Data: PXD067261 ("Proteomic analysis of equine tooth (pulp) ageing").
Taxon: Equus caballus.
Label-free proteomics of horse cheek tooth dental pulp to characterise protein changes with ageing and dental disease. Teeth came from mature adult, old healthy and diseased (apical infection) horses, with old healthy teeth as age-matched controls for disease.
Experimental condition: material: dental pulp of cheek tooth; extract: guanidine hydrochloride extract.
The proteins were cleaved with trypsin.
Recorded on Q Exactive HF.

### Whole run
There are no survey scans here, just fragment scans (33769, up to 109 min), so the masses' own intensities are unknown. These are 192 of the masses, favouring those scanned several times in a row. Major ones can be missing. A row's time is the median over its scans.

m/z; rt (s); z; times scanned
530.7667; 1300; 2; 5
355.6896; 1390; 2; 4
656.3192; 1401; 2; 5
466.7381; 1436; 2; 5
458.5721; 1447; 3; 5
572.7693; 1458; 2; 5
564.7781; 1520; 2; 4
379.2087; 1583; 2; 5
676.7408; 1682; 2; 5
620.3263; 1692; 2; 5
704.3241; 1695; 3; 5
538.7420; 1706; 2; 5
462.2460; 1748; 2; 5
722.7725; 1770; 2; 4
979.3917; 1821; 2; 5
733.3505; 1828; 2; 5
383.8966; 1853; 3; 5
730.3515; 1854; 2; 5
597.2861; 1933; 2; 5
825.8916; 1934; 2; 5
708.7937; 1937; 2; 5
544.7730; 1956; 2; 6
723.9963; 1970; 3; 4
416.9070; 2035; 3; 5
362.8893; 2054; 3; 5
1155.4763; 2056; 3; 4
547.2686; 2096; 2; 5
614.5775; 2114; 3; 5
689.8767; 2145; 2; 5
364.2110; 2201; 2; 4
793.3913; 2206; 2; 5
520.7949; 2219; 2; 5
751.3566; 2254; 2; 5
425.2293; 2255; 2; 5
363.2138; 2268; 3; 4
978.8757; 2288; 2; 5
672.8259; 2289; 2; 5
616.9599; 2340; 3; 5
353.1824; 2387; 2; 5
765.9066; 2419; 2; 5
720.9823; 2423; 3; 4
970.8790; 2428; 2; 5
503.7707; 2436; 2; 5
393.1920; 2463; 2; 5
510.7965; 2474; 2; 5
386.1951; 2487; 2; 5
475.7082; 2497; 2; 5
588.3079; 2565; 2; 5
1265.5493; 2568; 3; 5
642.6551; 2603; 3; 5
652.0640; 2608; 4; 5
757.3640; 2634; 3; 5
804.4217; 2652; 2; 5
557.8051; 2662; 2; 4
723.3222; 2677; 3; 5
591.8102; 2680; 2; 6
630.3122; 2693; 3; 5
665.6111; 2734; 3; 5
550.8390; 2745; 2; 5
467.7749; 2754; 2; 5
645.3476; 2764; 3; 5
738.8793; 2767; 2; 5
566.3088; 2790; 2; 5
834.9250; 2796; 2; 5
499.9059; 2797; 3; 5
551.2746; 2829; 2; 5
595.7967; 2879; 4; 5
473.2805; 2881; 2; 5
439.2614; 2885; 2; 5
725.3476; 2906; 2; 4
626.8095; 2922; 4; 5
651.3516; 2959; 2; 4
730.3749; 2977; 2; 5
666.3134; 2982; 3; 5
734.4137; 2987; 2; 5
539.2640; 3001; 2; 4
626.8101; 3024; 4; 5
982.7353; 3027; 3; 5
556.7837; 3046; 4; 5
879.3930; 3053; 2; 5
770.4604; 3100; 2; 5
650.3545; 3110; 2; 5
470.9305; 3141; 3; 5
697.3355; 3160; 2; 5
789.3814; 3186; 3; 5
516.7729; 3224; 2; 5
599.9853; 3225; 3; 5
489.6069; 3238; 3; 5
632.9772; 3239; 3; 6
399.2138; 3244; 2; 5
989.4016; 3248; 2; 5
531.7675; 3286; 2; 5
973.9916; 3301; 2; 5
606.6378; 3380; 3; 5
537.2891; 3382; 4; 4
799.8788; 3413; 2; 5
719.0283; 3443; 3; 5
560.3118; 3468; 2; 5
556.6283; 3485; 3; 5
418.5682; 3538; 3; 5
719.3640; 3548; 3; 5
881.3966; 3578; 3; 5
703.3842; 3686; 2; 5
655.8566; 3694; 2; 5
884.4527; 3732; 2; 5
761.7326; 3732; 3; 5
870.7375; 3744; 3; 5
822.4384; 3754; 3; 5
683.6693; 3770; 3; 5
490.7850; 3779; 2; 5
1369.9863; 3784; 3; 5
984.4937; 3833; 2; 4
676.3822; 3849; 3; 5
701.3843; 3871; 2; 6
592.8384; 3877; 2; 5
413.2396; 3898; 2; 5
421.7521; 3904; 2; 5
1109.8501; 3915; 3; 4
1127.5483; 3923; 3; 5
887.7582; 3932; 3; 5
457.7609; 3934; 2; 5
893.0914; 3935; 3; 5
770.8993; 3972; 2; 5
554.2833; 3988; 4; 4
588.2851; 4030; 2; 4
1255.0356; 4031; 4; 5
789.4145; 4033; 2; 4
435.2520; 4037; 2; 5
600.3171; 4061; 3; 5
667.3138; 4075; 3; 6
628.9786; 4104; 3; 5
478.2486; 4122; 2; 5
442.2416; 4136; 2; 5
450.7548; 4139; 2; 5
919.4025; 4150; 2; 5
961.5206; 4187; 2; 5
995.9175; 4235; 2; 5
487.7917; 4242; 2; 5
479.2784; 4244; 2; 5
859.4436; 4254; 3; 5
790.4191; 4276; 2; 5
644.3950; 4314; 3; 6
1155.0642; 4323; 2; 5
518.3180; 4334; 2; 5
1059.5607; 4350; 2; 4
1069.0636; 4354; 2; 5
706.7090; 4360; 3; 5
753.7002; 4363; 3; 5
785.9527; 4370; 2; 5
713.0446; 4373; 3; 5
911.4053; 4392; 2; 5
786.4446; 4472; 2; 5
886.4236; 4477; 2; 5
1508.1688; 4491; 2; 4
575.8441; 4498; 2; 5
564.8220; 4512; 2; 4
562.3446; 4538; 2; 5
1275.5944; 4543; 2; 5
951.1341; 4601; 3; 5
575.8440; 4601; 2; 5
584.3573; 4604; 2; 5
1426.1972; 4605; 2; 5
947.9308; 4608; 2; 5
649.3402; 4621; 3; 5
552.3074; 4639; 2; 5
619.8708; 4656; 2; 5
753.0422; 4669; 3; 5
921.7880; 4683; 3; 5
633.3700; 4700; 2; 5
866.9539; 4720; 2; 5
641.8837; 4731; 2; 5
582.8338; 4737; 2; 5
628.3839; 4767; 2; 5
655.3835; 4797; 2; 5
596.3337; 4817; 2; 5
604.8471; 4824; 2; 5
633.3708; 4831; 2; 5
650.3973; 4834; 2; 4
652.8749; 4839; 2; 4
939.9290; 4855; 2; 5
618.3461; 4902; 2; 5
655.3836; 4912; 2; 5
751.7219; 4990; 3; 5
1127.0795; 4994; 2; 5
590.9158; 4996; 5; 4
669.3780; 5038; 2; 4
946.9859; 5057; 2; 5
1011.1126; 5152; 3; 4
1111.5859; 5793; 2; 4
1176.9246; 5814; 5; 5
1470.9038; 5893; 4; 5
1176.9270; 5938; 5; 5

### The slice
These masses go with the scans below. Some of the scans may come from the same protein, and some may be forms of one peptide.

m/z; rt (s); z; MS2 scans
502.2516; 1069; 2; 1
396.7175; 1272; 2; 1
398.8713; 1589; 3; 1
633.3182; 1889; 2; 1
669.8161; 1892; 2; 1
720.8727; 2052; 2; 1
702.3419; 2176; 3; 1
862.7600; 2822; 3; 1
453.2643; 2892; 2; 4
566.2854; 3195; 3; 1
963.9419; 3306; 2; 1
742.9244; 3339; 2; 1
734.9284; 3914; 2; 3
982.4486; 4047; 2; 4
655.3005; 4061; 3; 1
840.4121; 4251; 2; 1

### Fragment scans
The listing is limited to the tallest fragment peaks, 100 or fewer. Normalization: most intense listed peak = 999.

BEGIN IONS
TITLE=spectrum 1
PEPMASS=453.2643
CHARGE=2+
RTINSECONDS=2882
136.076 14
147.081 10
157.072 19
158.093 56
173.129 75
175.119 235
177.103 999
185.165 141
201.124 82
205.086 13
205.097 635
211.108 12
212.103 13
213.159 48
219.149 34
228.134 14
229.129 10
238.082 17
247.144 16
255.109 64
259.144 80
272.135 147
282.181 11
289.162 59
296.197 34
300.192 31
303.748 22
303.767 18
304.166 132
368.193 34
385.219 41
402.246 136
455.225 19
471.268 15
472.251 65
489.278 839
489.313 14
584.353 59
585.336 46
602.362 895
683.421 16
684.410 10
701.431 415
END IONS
Assigned peaks: 177.103: a2, 602.362: y5, 489.278: y4, 205.097: b2, 701.431: y6, 175.119: y1, 272.135: y2-NH3, 185.165: internal VL-CO, 402.246: y3, 304.166: b3, 201.124: internal LS, 173.129: internal LS-CO, 472.251: y4-NH3, 289.162: y2, 584.353: y5-H2O, 158.093: y1-NH3, 213.159: internal VL, 585.336: y5-NH3, 385.219: y3-NH3, 219.149: internal FV-CO, 300.192: internal VLS, 683.421: y6-H2O, 247.144: internal FV, 471.268: y4-H2O, 228.134: internal LN, 282.181: internal VLS-H2O, 684.410: y6-NH3
Possible peptides:
1. GFVLSLNR (confident)
From: Fetuin B (FETUB, F6RRV1)

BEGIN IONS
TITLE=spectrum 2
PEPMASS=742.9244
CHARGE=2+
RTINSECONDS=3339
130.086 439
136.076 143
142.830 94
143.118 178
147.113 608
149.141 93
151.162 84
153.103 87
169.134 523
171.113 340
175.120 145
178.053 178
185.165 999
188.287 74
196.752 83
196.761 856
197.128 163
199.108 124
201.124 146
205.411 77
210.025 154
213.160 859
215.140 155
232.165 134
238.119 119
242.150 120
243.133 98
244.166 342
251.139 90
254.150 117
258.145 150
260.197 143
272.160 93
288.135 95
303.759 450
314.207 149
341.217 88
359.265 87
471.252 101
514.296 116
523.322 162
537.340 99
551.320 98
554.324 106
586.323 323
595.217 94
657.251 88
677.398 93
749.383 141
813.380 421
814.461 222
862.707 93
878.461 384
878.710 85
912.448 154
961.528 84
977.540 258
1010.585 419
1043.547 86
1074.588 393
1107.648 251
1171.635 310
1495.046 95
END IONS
Assigned peaks: 185.165: a2, 213.160: b2, 147.113: y1, 130.086: y1-NH3, 1010.585: y10-CH4SO, 1074.588: y10, 878.461: y8, 586.323: y11(2+), 1171.635: y11, 977.540: y9, 1107.648: y11-CH4SO, 814.461: y8-CH4SO, 258.145: internal VGT, 314.207: b3, 260.197: y2, 254.150: internal PVG, 554.324: y11-CH4SO(2+), 551.320: internal PPVGTV, 359.265: y3
Possible peptides:
1. VLTPPVGTVM[Oxidation]DVLK (confident)
From: Transforming growth factor-beta-induced protein ig-h3 (TGFBI, F6UMQ4)

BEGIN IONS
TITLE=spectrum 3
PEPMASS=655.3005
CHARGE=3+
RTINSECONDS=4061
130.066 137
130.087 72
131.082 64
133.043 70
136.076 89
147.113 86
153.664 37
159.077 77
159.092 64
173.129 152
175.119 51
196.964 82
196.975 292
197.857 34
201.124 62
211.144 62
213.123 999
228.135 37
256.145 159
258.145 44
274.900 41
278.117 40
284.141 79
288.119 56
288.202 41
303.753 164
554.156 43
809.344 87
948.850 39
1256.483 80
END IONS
Assigned peaks: 213.123: y2, 256.145: internal PW-CO, 1256.483: b12, 284.141: internal PW, 159.077: b2, 133.043: imm C(cam), 159.092: imm W, 131.082: a2, 211.144: internal LP, 288.119: b3
Possible peptides:
1. SAEC[Carbamidomethyl]PGPAQEDNPWVLPP (tentative)
From: Fetuin B (FETUB, F6RRV1), if the peptide is right

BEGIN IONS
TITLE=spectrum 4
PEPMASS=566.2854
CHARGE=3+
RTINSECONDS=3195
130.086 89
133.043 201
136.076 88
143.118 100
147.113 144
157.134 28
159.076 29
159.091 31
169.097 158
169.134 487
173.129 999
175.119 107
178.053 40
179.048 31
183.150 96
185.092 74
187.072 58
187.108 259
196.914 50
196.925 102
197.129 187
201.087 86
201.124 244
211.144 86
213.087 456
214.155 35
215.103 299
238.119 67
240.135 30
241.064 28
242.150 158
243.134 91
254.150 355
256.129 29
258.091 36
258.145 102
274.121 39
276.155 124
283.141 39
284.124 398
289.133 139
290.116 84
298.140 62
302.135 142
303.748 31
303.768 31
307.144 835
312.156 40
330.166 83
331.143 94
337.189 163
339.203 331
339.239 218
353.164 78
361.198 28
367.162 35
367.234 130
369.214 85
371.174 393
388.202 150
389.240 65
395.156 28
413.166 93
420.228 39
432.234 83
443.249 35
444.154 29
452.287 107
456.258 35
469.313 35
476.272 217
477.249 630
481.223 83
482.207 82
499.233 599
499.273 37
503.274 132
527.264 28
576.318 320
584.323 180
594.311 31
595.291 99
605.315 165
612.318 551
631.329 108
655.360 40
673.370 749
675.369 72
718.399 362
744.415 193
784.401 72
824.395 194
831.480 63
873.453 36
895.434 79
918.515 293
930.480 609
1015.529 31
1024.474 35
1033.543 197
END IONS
Assigned peaks: 307.144: y2, 673.370: y6, 477.249: y4, 499.233: b4, 612.318: b5, 284.124: internal PDA, 371.174: b3, 254.150: internal PVG, 339.203: internal PLQ, 576.318: y5, 133.043: a1, 824.395: b7, 584.323: a5, 337.189: y6(2+), 147.113: y1, 289.133: y2-H2O, 367.234: internal PVGI, 452.287: internal PLQL, 595.291: b5-NH3, 331.143: internal GIC[Carbamidomethyl], 413.166: internal PDAE, 130.086: y1-NH3, 290.116: y2-NH3, 481.223: b4-H2O, 482.207: b4-NH3, 895.434: b8, 353.164: b3-H2O, 784.401: y7-H2O, 298.140: internal AEP, 420.228: y3, 873.453: y8, 258.091: b2, 1024.474: b9, 594.311: b5-H2O, 527.264: internal PVGIC[Carbamidomethyl]
Possible peptides:
1. C[Carbamidomethyl]PLQLPDAEPVGIC[Carbamidomethyl]K (confident)
From: Fetuin B (FETUB, F6RRV1)
Probably mixed in: VDSLLESLEK/2 at m/z 566.81, with 215.103: b2, 276.155: y2, 302.135: b3, 389.240: y3, 476.272: y4, 605.315: y5, 718.399: y6, 831.480: y7, 918.515: y8, 1033.543: y9

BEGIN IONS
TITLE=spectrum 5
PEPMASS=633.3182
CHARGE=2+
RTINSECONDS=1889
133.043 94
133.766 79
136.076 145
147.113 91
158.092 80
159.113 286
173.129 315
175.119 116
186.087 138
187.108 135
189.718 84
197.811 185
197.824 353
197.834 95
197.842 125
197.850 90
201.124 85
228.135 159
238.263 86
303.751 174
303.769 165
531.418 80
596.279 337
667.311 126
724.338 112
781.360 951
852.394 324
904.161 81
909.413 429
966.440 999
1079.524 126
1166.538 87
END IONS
Assigned peaks: 966.440: y12, 781.360: y9, 909.413: y11, 596.279: y6, 852.394: y10, 173.129: internal SL-CO, 159.113: a2, 228.135: internal LGG, 136.076: imm Y, 186.087: internal GGA, 187.108: b2, 1079.524: y13, 667.311: y7, 175.119: y1, 724.338: y8, 201.124: internal SL, 158.092: y1-NH3
Possible peptides:
1. VSLGGAGGAGGYGSR (confident)
From: IF rod domain-containing protein (F7D281)

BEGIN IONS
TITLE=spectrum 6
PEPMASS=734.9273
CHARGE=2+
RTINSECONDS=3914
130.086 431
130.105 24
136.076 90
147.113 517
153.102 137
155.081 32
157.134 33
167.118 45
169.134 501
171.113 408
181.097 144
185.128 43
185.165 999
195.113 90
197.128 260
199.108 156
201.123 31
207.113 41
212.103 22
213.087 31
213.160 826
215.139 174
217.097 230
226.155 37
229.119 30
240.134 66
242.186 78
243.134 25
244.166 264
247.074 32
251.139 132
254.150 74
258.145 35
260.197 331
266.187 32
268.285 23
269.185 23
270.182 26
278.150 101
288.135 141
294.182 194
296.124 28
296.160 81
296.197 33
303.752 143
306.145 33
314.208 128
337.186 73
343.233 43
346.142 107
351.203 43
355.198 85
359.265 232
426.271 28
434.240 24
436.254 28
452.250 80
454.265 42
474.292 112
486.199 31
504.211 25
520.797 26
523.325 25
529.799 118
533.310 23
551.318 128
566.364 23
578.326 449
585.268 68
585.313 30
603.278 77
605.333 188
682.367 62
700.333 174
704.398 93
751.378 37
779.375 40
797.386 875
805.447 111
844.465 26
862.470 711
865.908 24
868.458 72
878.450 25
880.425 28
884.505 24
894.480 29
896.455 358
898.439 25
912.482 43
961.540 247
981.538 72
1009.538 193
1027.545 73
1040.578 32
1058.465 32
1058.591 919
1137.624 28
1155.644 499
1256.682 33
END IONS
Relative to scan 2, the neutral mass is about 15.99 Da lighter. Recurring here: that scan's b2, b3, y1, y2 and y3. Shifted by that mass, divided by the ion's charge: that scan's y8 to 862.470, y9 to 961.540, y10 to 1058.591, y11 to 1155.644, y11(2+) to 578.326.
Assigned peaks: 185.165: a2, 1058.591: y10, 213.160: b2, 862.470: y8, 147.113: y1, 169.134: internal PV-CO, 1155.644: y11, 578.326: y11(2+), 130.086: y1-NH3, 171.113: internal TP-CO, 260.197: y2, 197.128: internal PV, 961.540: y9, 359.265: y3, 294.182: internal PPV, 605.333: y5, 215.139: internal LT, 199.108: internal TP, 181.097: internal TP-H2O, 551.318: internal PPVGTV, 314.208: b3, 529.799: y10(2+), 474.292: y4, 805.447: y7, 346.142: internal VMD, 278.150: internal TPP-H2O, 704.398: y6, 195.113: internal PP, 355.198: internal PVGT, 296.160: internal TPP, 452.250: internal PPVGT, 242.186: y2-H2O, 254.150: internal PVG, 240.134: internal VGT-H2O, 167.118: internal PP-CO, 351.203: internal PPVG, 454.265: internal PVGTV, 258.145: internal VGT, 296.197: b3-H2O, 1256.682: y12, 1040.578: y10-H2O, 247.074: internal MD, 201.123: internal TV, 1137.624: y11-H2O, 844.465: y8-H2O, 520.797: y10-H2O(2+)
Possible peptides:
1. VLTPPVGTVMDVLK (confident)
From: Transforming growth factor-beta-induced protein ig-h3 (TGFBI, F6UMQ4)

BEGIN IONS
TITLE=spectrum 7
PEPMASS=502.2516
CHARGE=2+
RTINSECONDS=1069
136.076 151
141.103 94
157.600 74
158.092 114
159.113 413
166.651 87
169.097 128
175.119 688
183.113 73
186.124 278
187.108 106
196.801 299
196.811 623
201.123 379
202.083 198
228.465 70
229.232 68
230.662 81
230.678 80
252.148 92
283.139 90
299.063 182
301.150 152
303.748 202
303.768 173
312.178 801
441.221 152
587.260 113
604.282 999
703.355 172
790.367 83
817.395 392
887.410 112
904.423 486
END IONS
Assigned peaks: 604.282: y4, 312.178: y2, 175.119: y1, 904.423: y7, 159.113: a2, 817.395: y6, 202.083: internal SN, 703.355: y5, 301.150: b3, 441.221: y3, 136.076: imm Y, 169.097: b2-H2O, 158.092: y1-NH3, 587.260: y4-NH3, 887.410: y7-NH3, 187.108: b2, 283.139: b3-H2O
Possible peptides:
1. VSNVYEHR (confident)
From: Fetuin B (FETUB, F6RRV1)

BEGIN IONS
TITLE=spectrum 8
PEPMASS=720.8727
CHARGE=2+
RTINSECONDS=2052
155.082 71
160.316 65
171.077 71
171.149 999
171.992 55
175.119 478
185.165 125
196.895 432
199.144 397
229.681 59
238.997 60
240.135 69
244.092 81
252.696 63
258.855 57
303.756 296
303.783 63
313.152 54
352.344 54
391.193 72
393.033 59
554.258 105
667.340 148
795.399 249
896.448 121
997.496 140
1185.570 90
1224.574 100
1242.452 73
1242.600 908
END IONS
Assigned peaks: 171.149: a2, 1242.600: y11, 175.119: y1, 199.144: b2, 795.399: y6, 667.340: y5, 997.496: y8, 896.448: y7, 554.258: y4, 1224.574: y11-H2O, 1185.570: y10, 391.193: y3
Possible peptides:
1. VVGSTTTQLYTDR (confident)
From: Transforming growth factor-beta-induced protein ig-h3 (TGFBI, F6UMQ4)

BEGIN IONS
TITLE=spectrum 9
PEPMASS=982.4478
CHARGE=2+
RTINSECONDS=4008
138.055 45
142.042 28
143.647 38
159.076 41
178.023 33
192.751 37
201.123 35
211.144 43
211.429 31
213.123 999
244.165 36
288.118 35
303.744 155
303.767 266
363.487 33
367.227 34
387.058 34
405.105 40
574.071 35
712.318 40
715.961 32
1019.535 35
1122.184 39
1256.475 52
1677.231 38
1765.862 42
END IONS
Assigned peaks: 213.123: y2, 1256.475: b12, 211.144: internal LP, 159.076: b2, 288.118: b3
Possible peptides:
1. SAEC[Carbamidomethyl]PGPAQEDNPWVLPP (tentative)
From: Fetuin B (FETUB, F6RRV1), if the peptide is right

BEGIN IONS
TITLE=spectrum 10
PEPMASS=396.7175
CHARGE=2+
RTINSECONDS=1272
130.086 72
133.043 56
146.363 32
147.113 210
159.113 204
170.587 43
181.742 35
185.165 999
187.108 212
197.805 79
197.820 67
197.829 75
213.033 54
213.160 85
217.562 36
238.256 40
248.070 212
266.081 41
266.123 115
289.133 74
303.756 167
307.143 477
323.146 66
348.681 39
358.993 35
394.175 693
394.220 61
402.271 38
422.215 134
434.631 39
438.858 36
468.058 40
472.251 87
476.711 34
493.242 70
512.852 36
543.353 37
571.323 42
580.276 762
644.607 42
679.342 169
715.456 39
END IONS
Assigned peaks: 185.165: a2, 580.276: y5, 394.175: y3, 307.143: y2, 187.108: internal VS, 248.070: internal SC[Carbamidomethyl], 147.113: y1, 159.113: internal VS-CO, 679.342: y6, 213.160: b2, 289.133: y2-H2O, 130.086: y1-NH3, 493.242: y4, 133.043: imm C(cam)
Possible peptides:
1. IVSVSC[Carbamidomethyl]K (confident)
From: Fetuin B (FETUB, F6RRV1)

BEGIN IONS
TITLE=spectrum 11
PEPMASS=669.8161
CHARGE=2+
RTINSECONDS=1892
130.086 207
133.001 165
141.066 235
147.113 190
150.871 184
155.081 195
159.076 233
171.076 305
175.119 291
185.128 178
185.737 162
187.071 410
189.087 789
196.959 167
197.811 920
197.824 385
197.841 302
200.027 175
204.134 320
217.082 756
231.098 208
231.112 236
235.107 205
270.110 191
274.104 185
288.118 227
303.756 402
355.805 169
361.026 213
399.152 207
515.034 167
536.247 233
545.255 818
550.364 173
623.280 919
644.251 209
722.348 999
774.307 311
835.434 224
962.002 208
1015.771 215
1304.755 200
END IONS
Assigned peaks: 722.348: y7, 623.280: y6, 189.087: a2, 217.082: b2, 204.134: y2, 536.247: y5, 288.118: internal GET, 835.434: y8, 130.086: y1-NH3, 270.110: internal GET-H2O, 147.113: y1, 274.104: b3
Possible peptides:
1. SEGETIVSSNMGK (confident)
From: Coatomer subunit delta (ARCN1, A0A5F5PT82)

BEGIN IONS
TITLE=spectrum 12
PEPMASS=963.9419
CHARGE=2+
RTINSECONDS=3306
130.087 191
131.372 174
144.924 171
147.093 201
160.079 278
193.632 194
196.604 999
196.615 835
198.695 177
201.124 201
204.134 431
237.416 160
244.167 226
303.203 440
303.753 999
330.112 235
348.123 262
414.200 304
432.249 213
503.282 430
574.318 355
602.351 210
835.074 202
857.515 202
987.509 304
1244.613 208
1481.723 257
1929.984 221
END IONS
Assigned peaks: 303.203: y3, 204.134: y2, 503.282: y5, 574.318: y6, 987.509: y10, 414.200: internal ADQV, 348.123: b3, 330.112: b3-H2O, 432.249: y4, 1244.613: y12, 130.087: y1-NH3
Possible peptides:
1. MTDSFTEQADQVAAEVGK (fairly confident)
From: Dihydropteridine reductase (QDPR, A0A9L0RIL5)

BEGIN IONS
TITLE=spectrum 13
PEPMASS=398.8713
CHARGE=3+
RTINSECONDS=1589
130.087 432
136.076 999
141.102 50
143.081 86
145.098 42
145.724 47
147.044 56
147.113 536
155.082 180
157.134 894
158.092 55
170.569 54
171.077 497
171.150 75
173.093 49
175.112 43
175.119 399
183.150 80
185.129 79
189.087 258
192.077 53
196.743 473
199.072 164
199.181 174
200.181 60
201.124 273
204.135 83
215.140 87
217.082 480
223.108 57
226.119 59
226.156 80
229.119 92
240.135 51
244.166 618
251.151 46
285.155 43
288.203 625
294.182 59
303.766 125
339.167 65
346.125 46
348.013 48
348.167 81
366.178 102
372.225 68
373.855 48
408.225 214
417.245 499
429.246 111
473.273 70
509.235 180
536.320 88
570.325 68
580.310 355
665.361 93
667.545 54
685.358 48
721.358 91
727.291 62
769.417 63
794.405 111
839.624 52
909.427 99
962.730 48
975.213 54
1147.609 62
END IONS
Assigned peaks: 157.134: a2, 147.113: y1, 130.087: y1-NH3, 408.225: y3, 794.405: y6, 909.427: y7, 665.361: y5, 536.320: y4, 185.129: b2, 294.182: y2, 346.125: internal TDE
Possible peptides:
1. AITDEEKNFK (confident)
From: 60S ribosomal protein L13 (RPL13, F6ZX61)

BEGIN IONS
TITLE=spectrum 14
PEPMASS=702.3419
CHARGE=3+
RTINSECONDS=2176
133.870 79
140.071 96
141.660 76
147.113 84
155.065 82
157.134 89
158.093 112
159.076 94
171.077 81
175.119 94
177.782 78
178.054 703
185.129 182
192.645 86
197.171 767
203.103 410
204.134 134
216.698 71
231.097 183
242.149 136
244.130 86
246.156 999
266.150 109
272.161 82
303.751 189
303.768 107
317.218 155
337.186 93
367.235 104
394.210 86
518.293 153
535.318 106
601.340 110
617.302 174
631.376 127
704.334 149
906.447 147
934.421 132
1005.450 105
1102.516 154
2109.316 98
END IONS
Assigned peaks: 246.156: y2, 185.129: b2, 617.302: y7, 1102.516: y12, 704.334: y8, 906.447: b10, 934.421: y10, 158.093: y1-NH3, 266.150: internal PPA, 1005.450: y11, 175.119: y1, 337.186: internal PPAA, 157.134: a2
Possible peptides:
1. LAAC[Carbamidomethyl]GPPPAAPPATESGAAGDAR (fairly confident)
From: Insulin-like growth factor-binding protein 2 (IGFBP2, A0A3Q2HNV2)

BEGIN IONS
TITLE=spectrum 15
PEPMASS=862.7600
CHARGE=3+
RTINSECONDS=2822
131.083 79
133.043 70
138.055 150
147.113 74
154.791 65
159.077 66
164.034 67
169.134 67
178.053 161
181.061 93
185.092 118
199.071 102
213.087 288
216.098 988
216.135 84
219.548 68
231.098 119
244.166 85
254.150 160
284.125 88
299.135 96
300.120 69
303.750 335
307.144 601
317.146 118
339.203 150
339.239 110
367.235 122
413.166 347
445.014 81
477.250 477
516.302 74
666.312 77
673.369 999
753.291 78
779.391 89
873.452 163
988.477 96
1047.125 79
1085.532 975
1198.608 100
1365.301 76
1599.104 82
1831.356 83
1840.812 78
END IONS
Relative to scan 4, this peptide measures about 889.42 Da heavier. Recurring here: that scan's y1, y2, y4, y6 and y8.
Assigned peaks: 673.369: y6, 216.098: b2, 1085.532: y10, 307.144: y2, 477.250: y4, 413.166: internal PDAE, 213.087: internal PD, 873.452: y8, 254.150: internal PVG, 339.203: internal PLQ, 367.235: internal PVGI, 231.098: internal TE, 317.146: b3, 185.092: internal PD-CO, 199.071: b2-NH3, 1198.608: y11, 988.477: y9, 299.135: b3-H2O, 284.125: internal PDA, 216.135: internal SK, 131.083: internal SA-CO, 147.113: y1, 133.043: imm C(cam), 300.120: b3-NH3, 159.077: internal SA
Possible peptides:
1. SQTESAASKC[Carbamidomethyl]PLQLPDAEPVGIC[Carbamidomethyl]K (fairly confident)
From: Fetuin B (FETUB, F6RRV1)

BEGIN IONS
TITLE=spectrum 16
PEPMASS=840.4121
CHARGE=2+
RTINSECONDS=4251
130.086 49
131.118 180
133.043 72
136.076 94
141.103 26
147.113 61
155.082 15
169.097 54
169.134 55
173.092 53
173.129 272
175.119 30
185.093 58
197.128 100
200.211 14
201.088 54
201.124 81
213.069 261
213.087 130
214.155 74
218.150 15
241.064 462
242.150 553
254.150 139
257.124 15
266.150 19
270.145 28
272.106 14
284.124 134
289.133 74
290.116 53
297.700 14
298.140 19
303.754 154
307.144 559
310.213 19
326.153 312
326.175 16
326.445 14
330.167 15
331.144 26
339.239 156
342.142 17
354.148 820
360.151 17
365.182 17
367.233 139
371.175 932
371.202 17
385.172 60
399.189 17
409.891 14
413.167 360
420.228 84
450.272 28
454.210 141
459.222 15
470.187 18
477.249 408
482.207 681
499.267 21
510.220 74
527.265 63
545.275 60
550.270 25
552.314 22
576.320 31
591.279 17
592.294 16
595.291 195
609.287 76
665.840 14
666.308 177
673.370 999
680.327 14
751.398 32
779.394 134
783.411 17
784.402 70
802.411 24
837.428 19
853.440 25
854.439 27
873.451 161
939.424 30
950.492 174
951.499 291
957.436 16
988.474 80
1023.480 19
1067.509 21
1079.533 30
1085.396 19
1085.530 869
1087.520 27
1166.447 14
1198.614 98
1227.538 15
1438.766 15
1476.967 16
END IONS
Compared with scan 4, this peptide measures about 17.02 Da lighter. The peaks in common include that scan's y1, y2, y3, y4, y5, y6 and y8. Shifted by that mass: that scan's b2 to 241.064, b3 to 354.148, b4 to 482.207, b5 to 595.291.
Assigned peaks: 673.370: y6, 1085.530: y10, 354.148: b3, 482.207: b4, 307.144: y2, 242.150: internal LQ, 241.064: b2, 477.249: y4, 413.167: internal PDAE, 326.153: a3, 213.069: a2, 595.291: b5, 873.451: y8, 454.210: a4, 254.150: internal PVG, 367.233: internal PVGI, 284.124: internal PDA, 213.087: internal PD, 197.128: internal PV, 1198.614: y11, 420.228: y3, 988.474: y9, 609.287: internal PDAEPV, 510.220: internal PDAEP, 289.133: y2-H2O, 214.155: internal LQ-CO, 133.043: imm C(cam), 784.402: y7-H2O, 527.265: internal PVGIC[Carbamidomethyl], 147.113: y1, 185.093: internal PD-CO, 169.134: internal PV-CO, 201.088: internal AE, 173.092: internal AE-CO, 290.116: y2-NH3, 130.086: y1-NH3, 576.320: y5, 331.144: internal GIC[Carbamidomethyl], 802.411: y7, 298.140: internal AEP
Possible peptides:
1. C[Pyro-carbamidomethyl]PLQLPDAEPVGIC[Carbamidomethyl]K (leaning)
From: Fetuin B (FETUB, F6RRV1), if the peptide is right

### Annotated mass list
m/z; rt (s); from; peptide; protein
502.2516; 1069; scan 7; VSNVYEHR; FETUB
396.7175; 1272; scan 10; IVSVSC[Carbamidomethyl]K; FETUB
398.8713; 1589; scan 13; AITDEEKNFK; RPL13
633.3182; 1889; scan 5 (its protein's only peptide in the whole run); VSLGGAGGAGGYGSR; IF rod domain-containing protein (F7D281) (rests on one peptide)
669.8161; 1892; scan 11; SEGETIVSSNMGK; ARCN1
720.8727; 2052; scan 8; VVGSTTTQLYTDR; TGFBI
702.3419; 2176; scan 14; LAAC[Carbamidomethyl]GPPPAAPPATESGAAGDAR; IGFBP2
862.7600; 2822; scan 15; SQTESAASKC[Carbamidomethyl]PLQLPDAEPVGIC[Carbamidomethyl]K; FETUB
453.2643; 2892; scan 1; GFVLSLNR; FETUB
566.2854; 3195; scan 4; C[Carbamidomethyl]PLQLPDAEPVGIC[Carbamidomethyl]K; FETUB
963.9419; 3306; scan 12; MTDSFTEQADQVAAEVGK; QDPR
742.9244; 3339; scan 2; VLTPPVGTVM[Oxidation]DVLK; TGFBI
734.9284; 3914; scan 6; VLTPPVGTVMDVLK; TGFBI
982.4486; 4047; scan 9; SAEC[Carbamidomethyl]PGPAQEDNPWVLPP (uncertain); FETUB, if the peptide is right
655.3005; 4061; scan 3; SAEC[Carbamidomethyl]PGPAQEDNPWVLPP (uncertain); FETUB, if the peptide is right
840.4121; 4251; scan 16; C[Pyro-carbamidomethyl]PLQLPDAEPVGIC[Carbamidomethyl]K (uncertain); FETUB, if the peptide is right

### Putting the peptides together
- Scans 1, 4, 7, 10 and 15: 5 peptides of Fetuin B (FETUB, F6RRV1). These scans cover residues 64-79, 221-244 and 255-261 of its 371 residues. Scans 3, 9 and 16 may belong here too.
- Scans 2, 6 and 8: 2 peptides of Transforming growth factor-beta-induced protein ig-h3 (TGFBI, F6UMQ4). These scans cover residues 112-124 and 497-510 of its 734 residues.